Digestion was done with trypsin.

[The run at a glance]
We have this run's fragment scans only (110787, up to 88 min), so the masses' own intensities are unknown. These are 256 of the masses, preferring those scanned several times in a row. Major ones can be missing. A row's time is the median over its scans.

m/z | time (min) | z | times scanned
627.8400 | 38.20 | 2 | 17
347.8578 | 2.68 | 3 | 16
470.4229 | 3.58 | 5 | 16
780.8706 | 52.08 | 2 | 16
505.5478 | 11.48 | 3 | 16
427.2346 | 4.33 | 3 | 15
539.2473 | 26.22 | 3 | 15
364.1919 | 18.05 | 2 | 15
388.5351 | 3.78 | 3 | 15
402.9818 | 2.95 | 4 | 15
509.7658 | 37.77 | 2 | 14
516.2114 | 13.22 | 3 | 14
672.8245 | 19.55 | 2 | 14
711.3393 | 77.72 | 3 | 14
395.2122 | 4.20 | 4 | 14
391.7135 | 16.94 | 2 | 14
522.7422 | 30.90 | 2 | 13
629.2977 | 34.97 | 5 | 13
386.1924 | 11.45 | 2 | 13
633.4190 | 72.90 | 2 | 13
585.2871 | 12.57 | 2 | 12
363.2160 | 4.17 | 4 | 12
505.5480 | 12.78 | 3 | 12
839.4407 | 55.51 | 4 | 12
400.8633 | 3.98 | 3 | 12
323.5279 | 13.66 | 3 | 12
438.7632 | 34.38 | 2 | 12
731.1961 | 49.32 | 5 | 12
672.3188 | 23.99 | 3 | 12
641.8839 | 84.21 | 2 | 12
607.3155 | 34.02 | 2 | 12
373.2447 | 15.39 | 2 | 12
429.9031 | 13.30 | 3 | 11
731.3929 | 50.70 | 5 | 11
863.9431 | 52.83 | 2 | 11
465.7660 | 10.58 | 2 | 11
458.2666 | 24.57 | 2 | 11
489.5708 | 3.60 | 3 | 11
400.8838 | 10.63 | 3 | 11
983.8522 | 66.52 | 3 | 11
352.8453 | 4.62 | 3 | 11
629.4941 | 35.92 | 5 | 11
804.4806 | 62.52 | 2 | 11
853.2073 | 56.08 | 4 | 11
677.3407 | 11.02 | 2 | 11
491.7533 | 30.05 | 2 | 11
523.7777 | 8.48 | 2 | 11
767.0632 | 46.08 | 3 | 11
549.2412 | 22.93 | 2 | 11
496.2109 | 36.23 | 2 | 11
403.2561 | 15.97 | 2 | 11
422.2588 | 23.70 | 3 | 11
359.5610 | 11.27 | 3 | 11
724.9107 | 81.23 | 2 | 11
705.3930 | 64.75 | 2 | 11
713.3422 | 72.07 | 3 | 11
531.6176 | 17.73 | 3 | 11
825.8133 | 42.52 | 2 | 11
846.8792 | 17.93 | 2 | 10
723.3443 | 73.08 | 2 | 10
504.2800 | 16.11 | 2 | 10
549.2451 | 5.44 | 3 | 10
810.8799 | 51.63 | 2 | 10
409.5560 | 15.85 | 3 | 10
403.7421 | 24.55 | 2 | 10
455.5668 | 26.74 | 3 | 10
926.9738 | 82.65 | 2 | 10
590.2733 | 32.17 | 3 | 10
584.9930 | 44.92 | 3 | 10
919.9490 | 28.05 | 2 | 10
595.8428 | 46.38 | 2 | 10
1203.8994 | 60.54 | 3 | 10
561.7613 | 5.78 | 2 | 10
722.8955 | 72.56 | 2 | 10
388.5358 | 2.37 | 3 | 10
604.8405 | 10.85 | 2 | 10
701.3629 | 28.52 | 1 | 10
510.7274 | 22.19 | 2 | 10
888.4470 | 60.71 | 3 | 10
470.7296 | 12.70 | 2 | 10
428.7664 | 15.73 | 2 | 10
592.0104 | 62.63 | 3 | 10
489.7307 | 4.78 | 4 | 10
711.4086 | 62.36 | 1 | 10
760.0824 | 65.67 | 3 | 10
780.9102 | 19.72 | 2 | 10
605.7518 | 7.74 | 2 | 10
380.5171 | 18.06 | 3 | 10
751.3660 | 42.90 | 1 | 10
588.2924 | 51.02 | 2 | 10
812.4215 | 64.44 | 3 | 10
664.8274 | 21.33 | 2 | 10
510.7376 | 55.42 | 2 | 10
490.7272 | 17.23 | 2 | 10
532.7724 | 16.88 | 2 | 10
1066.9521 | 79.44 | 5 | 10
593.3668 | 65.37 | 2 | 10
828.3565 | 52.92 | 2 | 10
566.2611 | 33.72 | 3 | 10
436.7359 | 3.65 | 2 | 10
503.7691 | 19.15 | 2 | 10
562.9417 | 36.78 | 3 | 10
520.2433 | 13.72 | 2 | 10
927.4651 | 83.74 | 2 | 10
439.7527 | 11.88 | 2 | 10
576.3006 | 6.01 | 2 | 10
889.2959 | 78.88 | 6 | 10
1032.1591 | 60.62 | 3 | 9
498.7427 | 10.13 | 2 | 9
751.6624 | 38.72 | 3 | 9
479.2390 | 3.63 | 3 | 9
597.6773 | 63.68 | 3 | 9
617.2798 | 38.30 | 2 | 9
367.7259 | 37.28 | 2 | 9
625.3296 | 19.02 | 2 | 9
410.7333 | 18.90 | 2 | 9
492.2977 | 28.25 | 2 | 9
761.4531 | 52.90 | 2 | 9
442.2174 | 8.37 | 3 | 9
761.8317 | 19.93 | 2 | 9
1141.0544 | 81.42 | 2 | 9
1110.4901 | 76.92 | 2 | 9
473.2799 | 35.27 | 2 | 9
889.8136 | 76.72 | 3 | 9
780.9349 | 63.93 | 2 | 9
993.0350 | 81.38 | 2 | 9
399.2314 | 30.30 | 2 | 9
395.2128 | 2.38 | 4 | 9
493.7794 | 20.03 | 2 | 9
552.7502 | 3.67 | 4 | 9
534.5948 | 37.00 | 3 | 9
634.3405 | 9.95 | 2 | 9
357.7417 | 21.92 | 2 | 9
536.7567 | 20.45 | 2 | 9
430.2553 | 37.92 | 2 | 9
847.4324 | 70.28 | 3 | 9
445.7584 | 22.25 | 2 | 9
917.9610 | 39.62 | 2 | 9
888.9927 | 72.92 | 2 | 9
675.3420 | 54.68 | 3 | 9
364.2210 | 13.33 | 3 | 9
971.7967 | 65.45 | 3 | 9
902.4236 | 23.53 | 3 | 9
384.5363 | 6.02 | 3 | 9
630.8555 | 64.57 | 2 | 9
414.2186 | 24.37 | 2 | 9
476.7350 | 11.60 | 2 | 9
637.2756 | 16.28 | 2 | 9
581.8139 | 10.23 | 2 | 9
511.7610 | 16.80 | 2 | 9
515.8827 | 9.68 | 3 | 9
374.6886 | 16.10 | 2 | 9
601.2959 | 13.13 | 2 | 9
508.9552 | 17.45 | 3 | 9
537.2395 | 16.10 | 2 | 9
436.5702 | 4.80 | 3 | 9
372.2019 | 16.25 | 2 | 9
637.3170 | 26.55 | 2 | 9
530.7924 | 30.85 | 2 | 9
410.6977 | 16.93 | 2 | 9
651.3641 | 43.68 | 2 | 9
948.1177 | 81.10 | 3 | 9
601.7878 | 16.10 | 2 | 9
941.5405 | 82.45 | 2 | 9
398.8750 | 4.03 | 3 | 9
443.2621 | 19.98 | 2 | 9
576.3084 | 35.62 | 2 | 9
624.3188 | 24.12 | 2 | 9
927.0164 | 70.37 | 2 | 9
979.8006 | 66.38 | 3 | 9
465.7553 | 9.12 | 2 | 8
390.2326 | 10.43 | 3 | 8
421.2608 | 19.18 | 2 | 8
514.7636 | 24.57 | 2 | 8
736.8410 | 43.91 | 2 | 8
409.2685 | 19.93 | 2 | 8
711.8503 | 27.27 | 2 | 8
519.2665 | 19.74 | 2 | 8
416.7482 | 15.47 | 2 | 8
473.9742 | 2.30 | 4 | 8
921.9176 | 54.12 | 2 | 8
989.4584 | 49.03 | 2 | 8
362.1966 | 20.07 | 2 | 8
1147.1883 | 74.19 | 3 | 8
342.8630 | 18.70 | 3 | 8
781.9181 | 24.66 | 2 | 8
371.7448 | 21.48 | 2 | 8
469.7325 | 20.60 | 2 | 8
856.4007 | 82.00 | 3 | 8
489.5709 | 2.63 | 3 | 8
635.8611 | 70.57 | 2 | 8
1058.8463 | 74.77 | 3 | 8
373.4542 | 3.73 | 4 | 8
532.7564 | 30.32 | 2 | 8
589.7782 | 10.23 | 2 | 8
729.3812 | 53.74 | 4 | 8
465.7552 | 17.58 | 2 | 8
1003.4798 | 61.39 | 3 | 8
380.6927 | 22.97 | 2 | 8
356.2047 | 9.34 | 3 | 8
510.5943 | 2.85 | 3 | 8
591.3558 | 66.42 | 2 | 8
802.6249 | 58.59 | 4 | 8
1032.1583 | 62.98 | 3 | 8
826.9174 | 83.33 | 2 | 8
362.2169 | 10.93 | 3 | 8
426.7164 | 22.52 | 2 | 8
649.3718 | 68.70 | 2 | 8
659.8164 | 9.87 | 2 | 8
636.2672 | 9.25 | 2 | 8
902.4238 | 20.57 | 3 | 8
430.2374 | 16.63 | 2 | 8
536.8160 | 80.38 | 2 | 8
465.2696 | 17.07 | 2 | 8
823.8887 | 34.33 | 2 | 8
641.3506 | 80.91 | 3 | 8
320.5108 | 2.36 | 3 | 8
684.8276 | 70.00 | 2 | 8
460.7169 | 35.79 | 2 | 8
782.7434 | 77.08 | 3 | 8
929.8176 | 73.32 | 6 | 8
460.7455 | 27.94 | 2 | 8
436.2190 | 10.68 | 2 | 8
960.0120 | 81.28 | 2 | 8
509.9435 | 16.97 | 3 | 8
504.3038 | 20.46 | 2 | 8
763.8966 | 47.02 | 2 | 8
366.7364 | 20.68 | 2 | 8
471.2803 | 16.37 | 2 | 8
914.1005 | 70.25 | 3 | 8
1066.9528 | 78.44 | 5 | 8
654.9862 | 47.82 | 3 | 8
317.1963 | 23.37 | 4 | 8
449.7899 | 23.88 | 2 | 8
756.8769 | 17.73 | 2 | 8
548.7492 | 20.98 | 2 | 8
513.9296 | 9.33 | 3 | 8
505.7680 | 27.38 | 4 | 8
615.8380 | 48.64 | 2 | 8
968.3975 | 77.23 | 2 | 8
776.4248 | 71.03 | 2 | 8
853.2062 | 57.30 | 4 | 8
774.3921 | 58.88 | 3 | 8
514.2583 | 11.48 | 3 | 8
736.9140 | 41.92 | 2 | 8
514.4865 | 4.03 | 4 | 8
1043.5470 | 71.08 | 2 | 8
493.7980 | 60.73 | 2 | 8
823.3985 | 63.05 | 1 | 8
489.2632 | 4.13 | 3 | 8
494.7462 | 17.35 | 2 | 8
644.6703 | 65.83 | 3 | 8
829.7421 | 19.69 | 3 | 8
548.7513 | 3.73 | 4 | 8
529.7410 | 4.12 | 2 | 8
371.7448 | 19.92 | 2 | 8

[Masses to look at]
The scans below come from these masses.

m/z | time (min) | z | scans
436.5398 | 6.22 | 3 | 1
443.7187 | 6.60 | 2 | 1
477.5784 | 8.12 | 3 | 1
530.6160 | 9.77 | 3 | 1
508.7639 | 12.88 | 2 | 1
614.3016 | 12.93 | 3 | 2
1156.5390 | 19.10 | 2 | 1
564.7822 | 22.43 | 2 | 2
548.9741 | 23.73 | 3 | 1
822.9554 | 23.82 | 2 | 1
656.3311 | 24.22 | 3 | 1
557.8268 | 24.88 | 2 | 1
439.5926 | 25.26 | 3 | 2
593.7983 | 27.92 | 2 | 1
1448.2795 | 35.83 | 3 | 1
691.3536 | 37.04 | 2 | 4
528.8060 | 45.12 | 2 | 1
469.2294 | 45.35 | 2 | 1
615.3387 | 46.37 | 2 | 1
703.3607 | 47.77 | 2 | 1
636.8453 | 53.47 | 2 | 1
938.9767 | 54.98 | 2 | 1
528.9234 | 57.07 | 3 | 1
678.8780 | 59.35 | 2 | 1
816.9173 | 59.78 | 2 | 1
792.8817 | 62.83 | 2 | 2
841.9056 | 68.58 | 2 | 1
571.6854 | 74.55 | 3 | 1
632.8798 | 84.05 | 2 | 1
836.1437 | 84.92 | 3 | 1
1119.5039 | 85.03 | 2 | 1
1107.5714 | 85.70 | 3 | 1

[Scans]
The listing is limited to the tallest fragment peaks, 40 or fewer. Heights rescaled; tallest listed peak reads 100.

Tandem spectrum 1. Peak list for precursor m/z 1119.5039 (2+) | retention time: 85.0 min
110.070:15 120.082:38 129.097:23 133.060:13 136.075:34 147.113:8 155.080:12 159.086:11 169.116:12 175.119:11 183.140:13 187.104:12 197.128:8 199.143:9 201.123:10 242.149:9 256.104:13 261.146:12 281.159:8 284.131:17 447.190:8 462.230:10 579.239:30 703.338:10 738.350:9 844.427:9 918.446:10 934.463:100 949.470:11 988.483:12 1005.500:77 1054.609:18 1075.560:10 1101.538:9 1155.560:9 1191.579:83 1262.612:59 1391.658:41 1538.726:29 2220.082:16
ID: GTDYDFFEAWAPVFESEAR with an M+1 precursor
How sure: 45%
Not ruled out: GTNYDFFEAWAPVFESEAR with an M+2 precursor (40%); anything else (15%)
More than one peptide fits the precursor and some of the fragments.
Annotated peaks (best match): 120.082 is F immonium, 136.075 is Y immonium, 175.119 is y1, 197.128 is internal-PV, 462.230 is y4, 934.463 is y8, 1005.500 is y9, 1191.579 is y10, 1262.612 is y11, 1391.658 is y12, 1538.726 is y13

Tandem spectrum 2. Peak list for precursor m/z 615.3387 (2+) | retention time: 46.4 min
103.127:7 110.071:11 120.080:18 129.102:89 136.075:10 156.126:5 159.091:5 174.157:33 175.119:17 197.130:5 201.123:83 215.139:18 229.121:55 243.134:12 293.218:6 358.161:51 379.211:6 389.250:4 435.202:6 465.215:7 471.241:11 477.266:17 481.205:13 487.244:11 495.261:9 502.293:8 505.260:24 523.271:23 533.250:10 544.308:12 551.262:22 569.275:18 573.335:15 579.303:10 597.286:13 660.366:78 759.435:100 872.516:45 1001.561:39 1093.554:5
ID: DIEIVSAVVER
How sure: 99%
Not ruled out: n/a
Annotated peaks: 175.119 is y1, 201.123 is a2, 215.139 is internal-IE-CO, 229.121 is b2, 243.134 is internal-IE, 358.161 is b3, 471.241 is b4, 502.293 is y4, 573.335 is y5, 660.366 is y6, 759.435 is y7, 872.516 is y8, 1001.561 is y9

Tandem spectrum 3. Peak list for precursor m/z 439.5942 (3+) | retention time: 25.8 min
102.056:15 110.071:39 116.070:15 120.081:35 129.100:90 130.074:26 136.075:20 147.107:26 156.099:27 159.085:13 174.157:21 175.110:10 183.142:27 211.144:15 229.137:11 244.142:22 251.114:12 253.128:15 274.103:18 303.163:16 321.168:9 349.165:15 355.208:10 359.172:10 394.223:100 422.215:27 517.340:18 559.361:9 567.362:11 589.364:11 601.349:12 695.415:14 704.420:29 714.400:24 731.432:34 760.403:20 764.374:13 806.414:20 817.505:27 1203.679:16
ID: ISDAIIHVLHAK
How sure: 90%
Not ruled out: n/a
Annotated peaks: 110.071 is H immonium, 355.208 is y3, 567.362 is y5, 704.420 is y6, 817.505 is y7, 1203.679 is y11

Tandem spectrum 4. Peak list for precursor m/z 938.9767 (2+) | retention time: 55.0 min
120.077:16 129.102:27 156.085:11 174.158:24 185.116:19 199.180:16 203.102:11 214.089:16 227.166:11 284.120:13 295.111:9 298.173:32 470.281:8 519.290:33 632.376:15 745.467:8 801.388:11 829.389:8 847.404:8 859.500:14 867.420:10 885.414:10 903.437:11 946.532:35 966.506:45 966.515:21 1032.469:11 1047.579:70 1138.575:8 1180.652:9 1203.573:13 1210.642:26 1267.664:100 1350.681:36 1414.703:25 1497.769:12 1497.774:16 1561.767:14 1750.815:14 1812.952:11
ID: TTIFM[Oxidation]GYTSNLISSGLR
How sure: 99%
Not ruled out: n/a
Annotated peaks: 203.102 is b2, 295.111 is internal-FM[Oxidation], 298.173 is b3-H2O, 519.290 is y5, 632.376 is y6, 859.500 is y8, 867.420 is b8-CH4SO, 946.532 is y9, 1047.579 is y10, 1210.642 is y11, 1267.664 is y12, 1414.703 is y13, 1497.769 is y14-CH4SO, 1561.767 is y14

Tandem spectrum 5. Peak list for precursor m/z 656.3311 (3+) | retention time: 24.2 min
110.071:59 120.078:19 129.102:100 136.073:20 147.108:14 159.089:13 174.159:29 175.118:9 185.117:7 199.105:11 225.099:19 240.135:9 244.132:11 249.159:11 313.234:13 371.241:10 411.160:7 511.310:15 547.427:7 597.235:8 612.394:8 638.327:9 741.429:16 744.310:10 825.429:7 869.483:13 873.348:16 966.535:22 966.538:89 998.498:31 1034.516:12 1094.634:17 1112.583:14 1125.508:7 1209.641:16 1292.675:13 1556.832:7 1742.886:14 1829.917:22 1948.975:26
ID: HSGEWFEKPQEQLPVR
How sure: 99%
Not ruled out: n/a
Annotated peaks: 110.071 is H immonium, 120.078 is F immonium, 159.089 is W immonium, 175.118 is y1, 225.099 is b2, 371.241 is y3, 411.160 is b4, 597.235 is b5, 612.394 is y5, 741.429 is y6, 744.310 is b6, 869.483 is y7, 873.348 is b7, 966.538 is y8, 1094.634 is y9, 1556.832 is y12, 1742.886 is y14, 1829.917 is y15

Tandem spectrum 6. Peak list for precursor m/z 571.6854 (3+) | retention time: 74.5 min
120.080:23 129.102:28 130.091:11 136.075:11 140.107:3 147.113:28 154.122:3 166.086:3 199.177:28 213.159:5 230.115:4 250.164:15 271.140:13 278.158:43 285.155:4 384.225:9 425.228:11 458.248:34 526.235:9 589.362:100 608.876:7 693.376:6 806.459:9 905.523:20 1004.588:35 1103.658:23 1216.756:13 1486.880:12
ID: LLGNVLVVVLARN[Deamidated]FGK
How sure: 90%
Not ruled out: n/a
Annotated peaks: 120.080 is F immonium, 129.102 is y1-H2O, 147.113 is y1, 199.177 is a2, 213.159 is internal-VL, 271.140 is internal-GNV, 285.155 is internal-LGN, 384.225 is internal-LGNV, 608.876 is y11²⁺, 693.376 is y6, 806.459 is y7, 905.523 is y8, 1004.588 is y9, 1103.658 is y10, 1216.756 is y11, 1486.880 is y14

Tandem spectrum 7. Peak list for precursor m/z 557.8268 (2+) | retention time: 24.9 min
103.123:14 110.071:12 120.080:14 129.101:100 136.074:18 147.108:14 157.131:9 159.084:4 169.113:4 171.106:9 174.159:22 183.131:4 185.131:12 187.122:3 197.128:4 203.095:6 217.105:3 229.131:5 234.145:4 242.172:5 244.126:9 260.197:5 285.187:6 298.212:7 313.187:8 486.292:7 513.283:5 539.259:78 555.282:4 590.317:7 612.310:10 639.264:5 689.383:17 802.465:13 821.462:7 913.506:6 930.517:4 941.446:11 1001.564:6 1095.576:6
ID: IAQIVQDISK
How sure: 98%
Not ruled out: n/a
Annotated peaks: 129.101 is y1-H2O, 157.131 is a2, 185.131 is b2, 234.145 is y2, 285.187 is a3, 313.187 is b3, 590.317 is y5, 689.383 is y6, 802.465 is y7, 913.506 is y8-NH3, 930.517 is y8, 1001.564 is y9

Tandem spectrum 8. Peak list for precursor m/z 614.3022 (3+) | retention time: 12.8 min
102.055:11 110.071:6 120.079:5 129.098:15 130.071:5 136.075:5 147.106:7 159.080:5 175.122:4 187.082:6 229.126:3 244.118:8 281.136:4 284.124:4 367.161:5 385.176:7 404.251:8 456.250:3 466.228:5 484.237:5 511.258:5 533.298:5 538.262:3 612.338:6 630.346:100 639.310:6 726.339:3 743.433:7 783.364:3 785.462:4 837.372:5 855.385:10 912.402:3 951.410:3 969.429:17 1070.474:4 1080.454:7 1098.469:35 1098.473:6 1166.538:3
ID: ADLTHTSENEIPEGTVK
How sure: 99%
Not ruled out: n/a
Annotated peaks: 102.055 is E immonium, 110.071 is H immonium, 284.124 is internal-PEG, 404.251 is y4, 484.237 is internal-PEGTV, 533.298 is y5, 538.262 is b5, 612.338 is y6-H2O, 630.346 is y6, 639.310 is b6, 726.339 is b7, 743.433 is y7, 837.372 is b8-H2O, 855.385 is b8, 951.410 is b9-H2O, 969.429 is b9, 1070.474 is a10, 1080.454 is b10-H2O, 1098.469 is b10

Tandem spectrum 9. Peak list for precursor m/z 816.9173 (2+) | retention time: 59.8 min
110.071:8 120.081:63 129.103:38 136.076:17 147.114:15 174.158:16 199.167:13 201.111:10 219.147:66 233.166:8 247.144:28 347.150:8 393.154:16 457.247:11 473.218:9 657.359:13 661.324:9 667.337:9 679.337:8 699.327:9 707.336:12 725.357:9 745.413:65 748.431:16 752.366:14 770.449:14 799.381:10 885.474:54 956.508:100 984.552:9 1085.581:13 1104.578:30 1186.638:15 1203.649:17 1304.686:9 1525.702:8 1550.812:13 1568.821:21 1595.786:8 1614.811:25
ID: EGLM[Oxidation]TTVHSITATQK
How sure: 90%
Not ruled out: EGLM[Oxidation]TTVHSLTATQK (10%)
The sequence fits with Ile and with Leu.
Annotated peaks (best match): 110.071 is H immonium, 129.103 is y1-H2O, 147.114 is y1, 667.337 is y12²⁺, 748.431 is y7, 885.474 is y8, 984.552 is y9, 1085.581 is y10, 1186.638 is y11

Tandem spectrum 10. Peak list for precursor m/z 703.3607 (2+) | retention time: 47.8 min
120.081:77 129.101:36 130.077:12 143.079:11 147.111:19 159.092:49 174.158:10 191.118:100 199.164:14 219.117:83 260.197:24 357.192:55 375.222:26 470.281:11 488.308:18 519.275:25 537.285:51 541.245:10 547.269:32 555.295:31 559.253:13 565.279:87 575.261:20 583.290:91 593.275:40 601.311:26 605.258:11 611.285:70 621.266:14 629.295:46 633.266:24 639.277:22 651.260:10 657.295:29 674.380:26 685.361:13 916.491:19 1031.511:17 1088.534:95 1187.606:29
ID: AFVGDNQWIDLK
How sure: 99%
Not ruled out: n/a
Annotated peaks: 120.081 is F immonium, 129.101 is y1-H2O, 147.111 is y1, 159.092 is W immonium, 191.118 is a2, 219.117 is b2, 260.197 is y2, 357.192 is b4-H2O, 375.222 is y3, 488.308 is y4, 674.380 is y5, 916.491 is y7, 1031.511 is b9, 1088.534 is y9, 1187.606 is y10

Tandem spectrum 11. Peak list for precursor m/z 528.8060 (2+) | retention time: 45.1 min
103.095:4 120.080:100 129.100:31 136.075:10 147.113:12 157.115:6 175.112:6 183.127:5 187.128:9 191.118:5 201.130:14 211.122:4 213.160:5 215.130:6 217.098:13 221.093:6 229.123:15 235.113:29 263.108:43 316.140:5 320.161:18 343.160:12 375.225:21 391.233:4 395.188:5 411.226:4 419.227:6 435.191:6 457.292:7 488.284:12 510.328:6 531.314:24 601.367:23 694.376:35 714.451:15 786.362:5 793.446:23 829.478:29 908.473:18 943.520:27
ID: INDLLEAIR
How sure: 99%
Not ruled out: n/a
Annotated peaks: 343.160 is b3, 488.284 is y4, 601.367 is y5, 714.451 is y6, 829.478 is y7, 943.520 is y8

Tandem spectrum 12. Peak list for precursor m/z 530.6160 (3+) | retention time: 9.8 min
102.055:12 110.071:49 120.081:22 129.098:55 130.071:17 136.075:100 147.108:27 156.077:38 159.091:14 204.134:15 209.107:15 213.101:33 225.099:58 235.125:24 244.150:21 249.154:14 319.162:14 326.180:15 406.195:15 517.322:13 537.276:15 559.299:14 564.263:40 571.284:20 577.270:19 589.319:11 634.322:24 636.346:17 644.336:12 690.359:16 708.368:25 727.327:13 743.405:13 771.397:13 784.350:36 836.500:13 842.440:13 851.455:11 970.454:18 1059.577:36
ID: KNDIYIATVSEAHK with an M+1 precursor
How sure: 70%
Not ruled out: anything else (30%)
Annotated peaks: 102.055 is E immonium, 110.071 is H immonium, 136.075 is Y immonium, 571.284 is y5, 634.322 is b5, 644.336 is b12-H2O²⁺, 771.397 is y7, 842.440 is y8

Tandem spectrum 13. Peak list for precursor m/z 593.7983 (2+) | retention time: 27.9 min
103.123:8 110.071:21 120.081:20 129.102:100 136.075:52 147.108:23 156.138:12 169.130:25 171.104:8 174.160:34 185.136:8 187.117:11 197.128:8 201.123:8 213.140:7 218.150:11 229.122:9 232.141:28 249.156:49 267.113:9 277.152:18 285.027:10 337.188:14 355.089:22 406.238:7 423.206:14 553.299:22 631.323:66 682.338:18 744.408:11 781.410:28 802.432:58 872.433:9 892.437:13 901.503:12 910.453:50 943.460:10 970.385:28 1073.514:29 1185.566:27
ID: IYEVEFGTTK
How sure: 90%
Not ruled out: n/a
Annotated peaks: 120.081 is F immonium, 129.102 is y1-H2O, 136.075 is Y immonium, 249.156 is a2, 277.152 is b2, 553.299 is y5, 682.338 is y6, 781.410 is y7, 892.437 is y8-H2O, 910.453 is y8, 1073.514 is y9

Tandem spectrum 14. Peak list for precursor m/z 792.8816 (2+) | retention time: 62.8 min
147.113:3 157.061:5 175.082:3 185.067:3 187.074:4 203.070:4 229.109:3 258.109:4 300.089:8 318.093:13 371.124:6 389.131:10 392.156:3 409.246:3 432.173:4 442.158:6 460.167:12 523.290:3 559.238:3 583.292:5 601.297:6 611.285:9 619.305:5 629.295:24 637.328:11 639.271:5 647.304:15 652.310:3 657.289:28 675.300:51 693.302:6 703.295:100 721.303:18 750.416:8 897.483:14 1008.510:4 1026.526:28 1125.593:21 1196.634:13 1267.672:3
ID: DSDAAVEFINNYVK
How sure: 99%
Not ruled out: n/a
Annotated peaks: 147.113 is y1, 203.070 is b2, 258.109 is internal-DAA, 318.093 is b3, 371.124 is b4-H2O, 389.131 is b4, 392.156 is internal-NNY, 409.246 is y3, 432.173 is a5, 442.158 is b5-H2O, 460.167 is b5, 523.290 is y4, 559.238 is b6, 637.328 is y5, 750.416 is y6, 897.483 is y7, 1008.510 is y8-H2O, 1026.526 is y8, 1125.593 is y9, 1196.634 is y10, 1267.672 is y11

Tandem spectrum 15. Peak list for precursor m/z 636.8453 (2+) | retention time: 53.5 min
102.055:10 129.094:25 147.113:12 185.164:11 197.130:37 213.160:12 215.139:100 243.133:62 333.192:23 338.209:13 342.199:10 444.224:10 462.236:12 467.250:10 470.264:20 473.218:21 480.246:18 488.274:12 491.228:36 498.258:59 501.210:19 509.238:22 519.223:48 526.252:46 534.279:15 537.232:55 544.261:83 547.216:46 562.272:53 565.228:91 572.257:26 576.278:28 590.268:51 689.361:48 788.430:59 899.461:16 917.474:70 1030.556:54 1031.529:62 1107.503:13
ID: EIIEVLNEWK
How sure: 99%
Not ruled out: n/a
Annotated peaks: 102.055 is a1, 147.113 is y1, 215.139 is a2, 243.133 is b2, 333.192 is y2, 338.209 is b3-H2O, 342.199 is internal-IEV, 444.224 is y3-H2O, 462.236 is y3, 467.250 is b4-H2O, 576.278 is y4, 689.361 is y5, 788.430 is y6, 899.461 is y7-H2O, 917.474 is y7, 1030.556 is y8

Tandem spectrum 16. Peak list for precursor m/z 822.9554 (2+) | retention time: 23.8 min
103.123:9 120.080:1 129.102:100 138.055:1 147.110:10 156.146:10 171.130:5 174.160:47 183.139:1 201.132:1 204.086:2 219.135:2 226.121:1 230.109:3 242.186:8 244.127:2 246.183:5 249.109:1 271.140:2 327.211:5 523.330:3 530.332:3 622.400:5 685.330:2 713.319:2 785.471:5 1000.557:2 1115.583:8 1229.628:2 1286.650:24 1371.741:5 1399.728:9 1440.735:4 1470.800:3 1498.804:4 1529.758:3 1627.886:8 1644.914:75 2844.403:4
ID: RGPLVVYSQDNGLVK
How sure: 99%
Not ruled out: n/a
Annotated peaks: 129.102 is y1-H2O, 246.183 is y2, 523.330 is b5, 530.332 is y5, 622.400 is b6, 785.471 is b7, 1000.557 is b9, 1115.583 is b10, 1229.628 is b11, 1286.650 is b12, 1371.741 is a13, 1399.728 is b13, 1470.800 is y14-H2O, 1498.804 is b14, 1644.914 is prec

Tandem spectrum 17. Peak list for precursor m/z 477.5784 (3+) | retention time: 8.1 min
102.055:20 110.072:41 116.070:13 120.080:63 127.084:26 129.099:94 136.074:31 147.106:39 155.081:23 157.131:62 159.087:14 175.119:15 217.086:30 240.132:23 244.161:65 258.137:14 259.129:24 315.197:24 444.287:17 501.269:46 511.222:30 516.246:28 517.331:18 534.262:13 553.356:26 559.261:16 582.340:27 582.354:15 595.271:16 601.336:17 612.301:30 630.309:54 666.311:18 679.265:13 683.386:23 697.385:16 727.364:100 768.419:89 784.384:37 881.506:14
ID: EKEFIGPEGEAPK
How sure: 99%
Not ruled out: n/a
Annotated peaks: 102.055 is a1, 120.080 is F immonium, 240.132 is b2-H2O, 244.161 is y2, 315.197 is y3, 501.269 is y5, 516.246 is b4-H2O, 534.262 is b4, 612.301 is y6-H2O, 630.309 is y6, 727.364 is y7, 784.384 is y8

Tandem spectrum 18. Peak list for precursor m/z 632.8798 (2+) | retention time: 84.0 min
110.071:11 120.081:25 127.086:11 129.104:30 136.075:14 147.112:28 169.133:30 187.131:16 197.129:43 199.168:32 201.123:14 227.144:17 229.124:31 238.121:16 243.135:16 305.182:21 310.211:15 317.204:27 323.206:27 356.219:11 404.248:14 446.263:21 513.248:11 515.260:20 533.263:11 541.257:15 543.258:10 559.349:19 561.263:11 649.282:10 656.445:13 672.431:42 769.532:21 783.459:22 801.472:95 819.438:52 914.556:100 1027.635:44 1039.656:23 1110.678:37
ID: GPT[Dehydrated]LIELLEGLK
How sure: 90%
Not ruled out: n/a
Annotated peaks: 127.086 is a2, 129.104 is y1-H2O, 147.112 is y1, 169.133 is internal-T[Dehydrated]L-CO, 197.129 is internal-T[Dehydrated]L, 238.121 is b3, 243.135 is internal-IE, 310.211 is internal-T[Dehydrated]LI, 356.219 is internal-LIE, 446.263 is y4, 559.349 is y5, 672.431 is y6, 783.459 is y7-H2O, 801.472 is y7, 914.556 is y8, 1027.635 is y9, 1110.678 is y10

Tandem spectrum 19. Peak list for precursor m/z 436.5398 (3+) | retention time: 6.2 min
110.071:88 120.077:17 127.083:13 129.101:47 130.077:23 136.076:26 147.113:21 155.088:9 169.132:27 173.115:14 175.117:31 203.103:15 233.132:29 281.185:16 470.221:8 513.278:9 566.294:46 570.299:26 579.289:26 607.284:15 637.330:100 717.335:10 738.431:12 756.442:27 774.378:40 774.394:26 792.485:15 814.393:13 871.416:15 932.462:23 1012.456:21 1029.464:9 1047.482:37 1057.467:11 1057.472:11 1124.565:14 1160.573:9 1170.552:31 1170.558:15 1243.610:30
ID: M[Oxidation]IDGTHAEYVR
How sure: 99%
Not ruled out: n/a
Annotated peaks: 110.071 is H immonium, 136.076 is Y immonium, 175.117 is y1, 233.132 is a2, 566.294 is y4, 607.284 is b6-CH4SO, 637.330 is y5, 774.394 is y6, 932.462 is y8, 1029.464 is y9-H2O, 1047.482 is y9, 1160.573 is y10

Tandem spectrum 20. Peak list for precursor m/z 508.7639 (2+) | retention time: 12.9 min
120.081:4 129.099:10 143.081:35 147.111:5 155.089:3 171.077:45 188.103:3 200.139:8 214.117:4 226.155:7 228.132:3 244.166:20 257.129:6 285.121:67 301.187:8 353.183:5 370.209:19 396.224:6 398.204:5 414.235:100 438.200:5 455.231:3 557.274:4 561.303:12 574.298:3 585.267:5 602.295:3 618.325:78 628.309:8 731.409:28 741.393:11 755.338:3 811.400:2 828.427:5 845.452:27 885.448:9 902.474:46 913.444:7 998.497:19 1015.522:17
ID: AAGGTPCTLPK with an M+1 precursor
How sure: 65%
Not ruled out: anything else (35%)
Annotated peaks: 143.081 is b2, 147.111 is y1, 226.155 is y2-H2O, 244.166 is y2, 257.129 is b4, 455.231 is b6, 561.303 is y5, 741.393 is y7-H2O, 1015.522 is prec

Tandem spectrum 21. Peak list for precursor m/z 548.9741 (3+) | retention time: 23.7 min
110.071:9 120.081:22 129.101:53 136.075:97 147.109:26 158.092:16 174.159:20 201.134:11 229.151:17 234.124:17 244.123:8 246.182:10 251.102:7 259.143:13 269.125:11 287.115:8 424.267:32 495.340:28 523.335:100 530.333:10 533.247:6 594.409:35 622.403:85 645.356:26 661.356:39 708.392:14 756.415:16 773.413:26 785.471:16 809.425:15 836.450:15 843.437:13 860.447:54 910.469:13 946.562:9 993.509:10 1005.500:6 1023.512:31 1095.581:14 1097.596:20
The same neutral mass as scan 16, at another charge and at about the same time. Shared peaks include scan 16's b5, b6, b7, y2 and y5.
ID: RGPLVVYSQDNGLVK
How sure: 99%
Not ruled out: n/a
Annotated peaks: 129.101 is y1-H2O, 136.075 is Y immonium, 246.182 is y2, 251.102 is internal-YS, 424.267 is b4, 495.340 is a5, 523.335 is b5, 530.333 is y5, 594.409 is a6, 622.403 is b6, 645.356 is y6, 773.413 is y7, 785.471 is b7, 860.447 is y8, 1005.500 is y9-H2O, 1023.512 is y9

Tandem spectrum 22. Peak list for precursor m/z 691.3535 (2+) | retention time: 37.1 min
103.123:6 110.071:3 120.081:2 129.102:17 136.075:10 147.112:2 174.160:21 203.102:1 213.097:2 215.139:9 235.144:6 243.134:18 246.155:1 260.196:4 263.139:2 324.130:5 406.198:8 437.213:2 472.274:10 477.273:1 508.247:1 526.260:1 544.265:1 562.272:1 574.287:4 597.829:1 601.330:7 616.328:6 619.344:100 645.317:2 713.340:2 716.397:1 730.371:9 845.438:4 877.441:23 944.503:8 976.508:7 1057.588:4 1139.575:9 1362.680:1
ID: LEYVFNGSPDIK
How sure: 99%
Not ruled out: n/a
Annotated peaks: 120.081 is F immonium, 129.102 is y1-H2O, 136.075 is Y immonium, 147.112 is y1, 215.139 is a2, 243.134 is b2, 260.196 is y2, 406.198 is b3, 472.274 is y4, 616.328 is y6, 713.340 is y7-NH3, 730.371 is y7, 877.441 is y8, 976.508 is y9, 1139.575 is y10

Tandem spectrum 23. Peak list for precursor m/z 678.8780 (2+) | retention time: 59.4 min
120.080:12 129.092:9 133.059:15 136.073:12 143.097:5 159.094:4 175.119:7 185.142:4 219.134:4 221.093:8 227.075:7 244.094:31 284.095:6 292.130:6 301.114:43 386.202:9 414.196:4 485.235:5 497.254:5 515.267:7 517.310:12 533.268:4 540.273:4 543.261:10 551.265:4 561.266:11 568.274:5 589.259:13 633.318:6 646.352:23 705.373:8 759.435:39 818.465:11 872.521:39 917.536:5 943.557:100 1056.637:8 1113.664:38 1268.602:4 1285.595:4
ID: DQGIALLESAIAR
How sure: 99%
Not ruled out: n/a
Annotated peaks: 175.119 is y1, 244.094 is b2, 301.114 is b3, 386.202 is a4, 414.196 is b4, 485.235 is b5, 517.310 is y5, 646.352 is y6, 759.435 is y7, 872.521 is y8, 943.557 is y9, 1056.637 is y10, 1113.664 is y11

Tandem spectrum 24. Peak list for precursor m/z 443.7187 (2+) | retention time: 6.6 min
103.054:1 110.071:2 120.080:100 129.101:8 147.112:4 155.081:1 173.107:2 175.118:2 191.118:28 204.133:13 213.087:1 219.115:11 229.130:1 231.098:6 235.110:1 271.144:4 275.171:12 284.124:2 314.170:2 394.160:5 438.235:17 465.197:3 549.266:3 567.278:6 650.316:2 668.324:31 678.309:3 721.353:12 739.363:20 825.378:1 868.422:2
ID: FATEYAGK
How sure: 99%
Not ruled out: n/a
Annotated peaks: 120.080 is F immonium, 129.101 is y1-H2O, 147.112 is y1, 191.118 is a2, 204.133 is y2, 213.087 is internal-TE-H2O, 219.115 is b2, 231.098 is internal-TE, 275.171 is y3, 394.160 is internal-TEY, 438.235 is y4, 465.197 is internal-ATEY, 549.266 is y5-H2O, 567.278 is y5, 650.316 is y6-H2O, 668.324 is y6, 721.353 is y7-H2O, 739.363 is y7

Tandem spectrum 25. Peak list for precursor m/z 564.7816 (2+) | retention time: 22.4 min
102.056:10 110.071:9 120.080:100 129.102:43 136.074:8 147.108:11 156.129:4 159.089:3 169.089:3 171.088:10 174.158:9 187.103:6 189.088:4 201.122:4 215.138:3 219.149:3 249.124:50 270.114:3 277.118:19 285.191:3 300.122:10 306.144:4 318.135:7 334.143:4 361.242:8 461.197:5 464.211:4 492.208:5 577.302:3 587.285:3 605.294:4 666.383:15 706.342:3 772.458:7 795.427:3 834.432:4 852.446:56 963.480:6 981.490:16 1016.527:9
ID: FEGETGFITK
How sure: 99%
Not ruled out: n/a
Annotated peaks: 102.056 is E immonium, 120.080 is F immonium, 129.102 is y1-H2O, 215.138 is internal-IT, 249.124 is a2, 277.118 is b2, 306.144 is a3, 334.143 is b3, 361.242 is y3, 666.383 is y6, 795.427 is y7, 834.432 is y8-H2O, 852.446 is y8, 963.480 is y9-H2O, 981.490 is y9

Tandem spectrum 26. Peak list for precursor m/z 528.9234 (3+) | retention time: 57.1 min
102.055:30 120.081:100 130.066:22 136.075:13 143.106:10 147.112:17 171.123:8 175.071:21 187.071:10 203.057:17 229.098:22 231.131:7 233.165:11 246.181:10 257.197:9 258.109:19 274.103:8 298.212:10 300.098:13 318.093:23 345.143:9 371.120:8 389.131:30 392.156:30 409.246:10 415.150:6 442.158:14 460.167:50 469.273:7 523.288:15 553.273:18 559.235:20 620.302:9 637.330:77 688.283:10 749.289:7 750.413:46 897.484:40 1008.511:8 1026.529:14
The same neutral mass as scan 14, at another charge, but 6 min earlier. Recurring here: that scan's b6, y1, y3, y4, y5, y6, y7 and y8.
ID: DSDAAVEFINNYVK
How sure: 99%
Not ruled out: n/a
Annotated peaks: 102.055 is E immonium, 120.081 is F immonium, 136.075 is Y immonium, 147.112 is y1, 175.071 is a2, 187.071 is internal-DA, 246.181 is y2, 258.109 is internal-DAA, 274.103 is internal-SDA, 318.093 is b3, 345.143 is internal-SDAA, 371.120 is b4-H2O, 389.131 is b4, 392.156 is internal-NNY, 409.246 is y3, 442.158 is b5-H2O, 460.167 is b5, 523.288 is y4, 559.235 is b6, 620.302 is y5-NH3, 637.330 is y5, 688.283 is b7, 750.413 is y6, 897.484 is y7, 1008.511 is y8-H2O, 1026.529 is y8

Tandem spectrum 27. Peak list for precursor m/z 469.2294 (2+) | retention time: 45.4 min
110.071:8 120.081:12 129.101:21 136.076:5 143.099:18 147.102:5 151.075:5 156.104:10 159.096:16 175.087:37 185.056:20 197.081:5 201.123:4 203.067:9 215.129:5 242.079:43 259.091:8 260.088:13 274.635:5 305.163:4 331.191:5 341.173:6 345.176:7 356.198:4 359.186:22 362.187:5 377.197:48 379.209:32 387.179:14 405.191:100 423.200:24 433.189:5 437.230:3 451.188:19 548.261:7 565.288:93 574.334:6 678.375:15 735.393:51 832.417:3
ID: DSGLWGFR
How sure: 99%
Not ruled out: n/a
Annotated peaks: 120.081 is F immonium, 185.056 is b2-H2O, 203.067 is b2, 242.079 is b3-H2O, 260.088 is b3, 274.635 is y4-NH3²⁺, 305.163 is y2-NH3, 362.187 is y3-NH3, 379.209 is y3, 548.261 is y4-NH3, 565.288 is y4, 678.375 is y5, 735.393 is y6

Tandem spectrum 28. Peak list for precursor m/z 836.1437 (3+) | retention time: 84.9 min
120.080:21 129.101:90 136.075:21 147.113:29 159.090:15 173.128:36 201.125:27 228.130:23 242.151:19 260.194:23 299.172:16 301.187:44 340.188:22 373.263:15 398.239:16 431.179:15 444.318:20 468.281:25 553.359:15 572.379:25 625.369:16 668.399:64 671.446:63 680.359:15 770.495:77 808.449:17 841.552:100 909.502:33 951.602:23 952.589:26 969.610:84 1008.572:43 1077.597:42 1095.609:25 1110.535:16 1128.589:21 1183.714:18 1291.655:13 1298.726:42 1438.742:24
ID: SLKPELPSGVSIDDVQAVVQAIIK
How sure: 99%
Not ruled out: n/a
Annotated peaks: 129.101 is y1-H2O, 147.113 is y1, 173.128 is a2, 201.125 is b2, 260.194 is y2, 299.172 is internal-VQA, 340.188 is internal-PEL, 398.239 is internal-VQAV, 431.179 is internal-SIDD, 444.318 is y4, 468.281 is internal-LKPE, 572.379 is y5, 668.399 is b6, 671.446 is y6, 841.552 is y8, 909.502 is b9, 952.589 is y9-NH3, 969.610 is y9, 1008.572 is b10, 1077.597 is b11-H2O, 1095.609 is b11, 1183.714 is y11, 1298.726 is y12, 1438.742 is b14

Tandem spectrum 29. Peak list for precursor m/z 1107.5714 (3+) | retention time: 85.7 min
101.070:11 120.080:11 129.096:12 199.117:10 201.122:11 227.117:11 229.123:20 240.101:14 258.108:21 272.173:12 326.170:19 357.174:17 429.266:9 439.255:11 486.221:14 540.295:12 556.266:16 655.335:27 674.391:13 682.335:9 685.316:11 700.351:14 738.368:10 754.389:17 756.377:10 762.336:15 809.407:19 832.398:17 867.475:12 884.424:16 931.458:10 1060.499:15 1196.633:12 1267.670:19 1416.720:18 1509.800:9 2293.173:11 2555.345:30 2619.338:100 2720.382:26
ID: VEQELTPEVLQEWLDELADTLLVVHM[Oxidation]PR with an M+2 precursor
How sure: 85%
Not ruled out: anything else (15%)
Annotated peaks: 101.070 is Q immonium, 201.122 is a2, 229.123 is b2, 258.108 is internal-EQ, 272.173 is y2, 326.170 is internal-PEV, 357.174 is b3, 439.255 is internal-PEVL, 486.221 is b4, 556.266 is y4, 655.335 is y5, 682.335 is b6-H2O, 700.351 is b6, 754.389 is y6, 867.475 is y7, 1196.633 is y10, 1267.670 is y11, 1509.800 is y13, 2555.345 is y22-CH4SO, 2619.338 is y22, 2720.382 is y23

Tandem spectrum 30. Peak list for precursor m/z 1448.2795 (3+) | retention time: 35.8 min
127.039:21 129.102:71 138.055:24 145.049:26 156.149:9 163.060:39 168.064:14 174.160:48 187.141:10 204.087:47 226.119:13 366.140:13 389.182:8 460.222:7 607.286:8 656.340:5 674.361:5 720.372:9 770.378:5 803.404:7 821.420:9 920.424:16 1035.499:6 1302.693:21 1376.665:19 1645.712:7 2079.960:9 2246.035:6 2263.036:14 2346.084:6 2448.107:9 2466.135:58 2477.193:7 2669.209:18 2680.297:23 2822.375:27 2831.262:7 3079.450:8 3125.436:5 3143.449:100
ID: none found

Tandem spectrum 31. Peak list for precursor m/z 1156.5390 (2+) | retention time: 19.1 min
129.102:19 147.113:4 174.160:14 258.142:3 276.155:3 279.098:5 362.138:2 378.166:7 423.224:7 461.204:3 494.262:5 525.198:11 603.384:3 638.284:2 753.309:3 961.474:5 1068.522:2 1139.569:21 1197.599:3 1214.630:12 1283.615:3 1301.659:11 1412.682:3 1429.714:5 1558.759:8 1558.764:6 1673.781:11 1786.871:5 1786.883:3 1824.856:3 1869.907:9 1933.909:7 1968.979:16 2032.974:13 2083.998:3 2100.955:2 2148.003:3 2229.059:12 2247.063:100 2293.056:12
ID: YDVM[Oxidation]IDEQSPRPNQQAFEK with an M+1 precursor
How sure: 99%
Not ruled out: n/a
Annotated peaks: 129.102 is y1-H2O, 147.113 is y1, 258.142 is y2-H2O, 276.155 is y2, 279.098 is b2, 362.138 is internal-DVM[Oxidation], 378.166 is b3, 423.224 is y3, 461.204 is b4-CH4SO, 494.262 is y4, 525.198 is b4, 638.284 is b5, 753.309 is b6, 961.474 is y8, 1197.599 is y10-NH3, 1214.630 is y10, 1301.659 is y11, 1412.682 is y12-NH3, 1429.714 is y12, 1558.759 is y13, 1673.781 is y14, 1786.871 is y15, 1824.856 is b16-CH4SO, 1869.907 is y16-CH4SO, 1933.909 is y16, 1968.979 is y17-CH4SO, 2032.974 is y17, 2083.998 is y18-CH4SO, 2100.955 is b18-CH4SO, 2148.003 is y18

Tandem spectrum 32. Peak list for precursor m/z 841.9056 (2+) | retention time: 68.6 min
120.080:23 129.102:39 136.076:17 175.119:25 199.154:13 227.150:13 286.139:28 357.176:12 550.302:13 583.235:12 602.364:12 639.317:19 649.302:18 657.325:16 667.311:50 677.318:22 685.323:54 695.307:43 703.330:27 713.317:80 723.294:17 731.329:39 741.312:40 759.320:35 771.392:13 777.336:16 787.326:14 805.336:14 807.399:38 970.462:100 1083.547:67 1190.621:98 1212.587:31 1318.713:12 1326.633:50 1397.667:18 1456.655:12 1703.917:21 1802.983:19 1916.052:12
ID: GDLANELYEQFLDR
How sure: 99%
Not ruled out: n/a
Annotated peaks: 120.080 is F immonium, 136.076 is Y immonium, 175.119 is y1, 286.139 is b3, 357.176 is b4, 550.302 is y4, 583.235 is b6-NH3, 807.399 is y6, 970.462 is y7, 1083.547 is y8, 1212.587 is y9, 1326.633 is y10, 1397.667 is y11

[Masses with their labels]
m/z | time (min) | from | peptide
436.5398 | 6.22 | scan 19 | M[Oxidation]IDGTHAEYVR
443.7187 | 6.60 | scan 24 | FATEYAGK
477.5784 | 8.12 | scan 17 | EKEFIGPEGEAPK
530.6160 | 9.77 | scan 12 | KNDIYIATVSEAHK with an M+1 precursor (uncertain)
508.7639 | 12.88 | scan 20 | AAGGTPCTLPK with an M+1 precursor (uncertain)
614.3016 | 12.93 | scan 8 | ADLTHTSENEIPEGTVK
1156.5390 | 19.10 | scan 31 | YDVM[Oxidation]IDEQSPRPNQQAFEK with an M+1 precursor
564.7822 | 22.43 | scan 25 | FEGETGFITK
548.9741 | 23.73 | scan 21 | RGPLVVYSQDNGLVK
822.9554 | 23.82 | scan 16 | RGPLVVYSQDNGLVK
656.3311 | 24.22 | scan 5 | HSGEWFEKPQEQLPVR
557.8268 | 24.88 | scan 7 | IAQIVQDISK
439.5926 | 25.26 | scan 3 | ISDAIIHVLHAK
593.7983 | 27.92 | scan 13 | IYEVEFGTTK
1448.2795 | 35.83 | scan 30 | no label
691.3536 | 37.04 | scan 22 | LEYVFNGSPDIK
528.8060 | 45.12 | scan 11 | INDLLEAIR
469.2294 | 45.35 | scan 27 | DSGLWGFR
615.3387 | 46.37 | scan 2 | DIEIVSAVVER
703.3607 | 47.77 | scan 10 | AFVGDNQWIDLK
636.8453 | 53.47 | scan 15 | EIIEVLNEWK
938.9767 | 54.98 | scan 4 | TTIFM[Oxidation]GYTSNLISSGLR
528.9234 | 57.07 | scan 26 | DSDAAVEFINNYVK
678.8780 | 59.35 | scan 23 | DQGIALLESAIAR
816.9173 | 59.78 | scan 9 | EGLM[Oxidation]TTVHSITATQK
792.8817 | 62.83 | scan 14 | DSDAAVEFINNYVK
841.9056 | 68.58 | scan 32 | GDLANELYEQFLDR
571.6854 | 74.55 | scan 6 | LLGNVLVVVLARN[Deamidated]FGK
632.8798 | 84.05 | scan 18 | GPT[Dehydrated]LIELLEGLK
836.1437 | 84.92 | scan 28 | SLKPELPSGVSIDDVQAVVQAIIK
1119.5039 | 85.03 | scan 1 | GTDYDFFEAWAPVFESEAR with an M+1 precursor (only a guess)
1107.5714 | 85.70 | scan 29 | VEQELTPEVLQEWLDELADTLLVVHM[Oxidation]PR with an M+2 precursor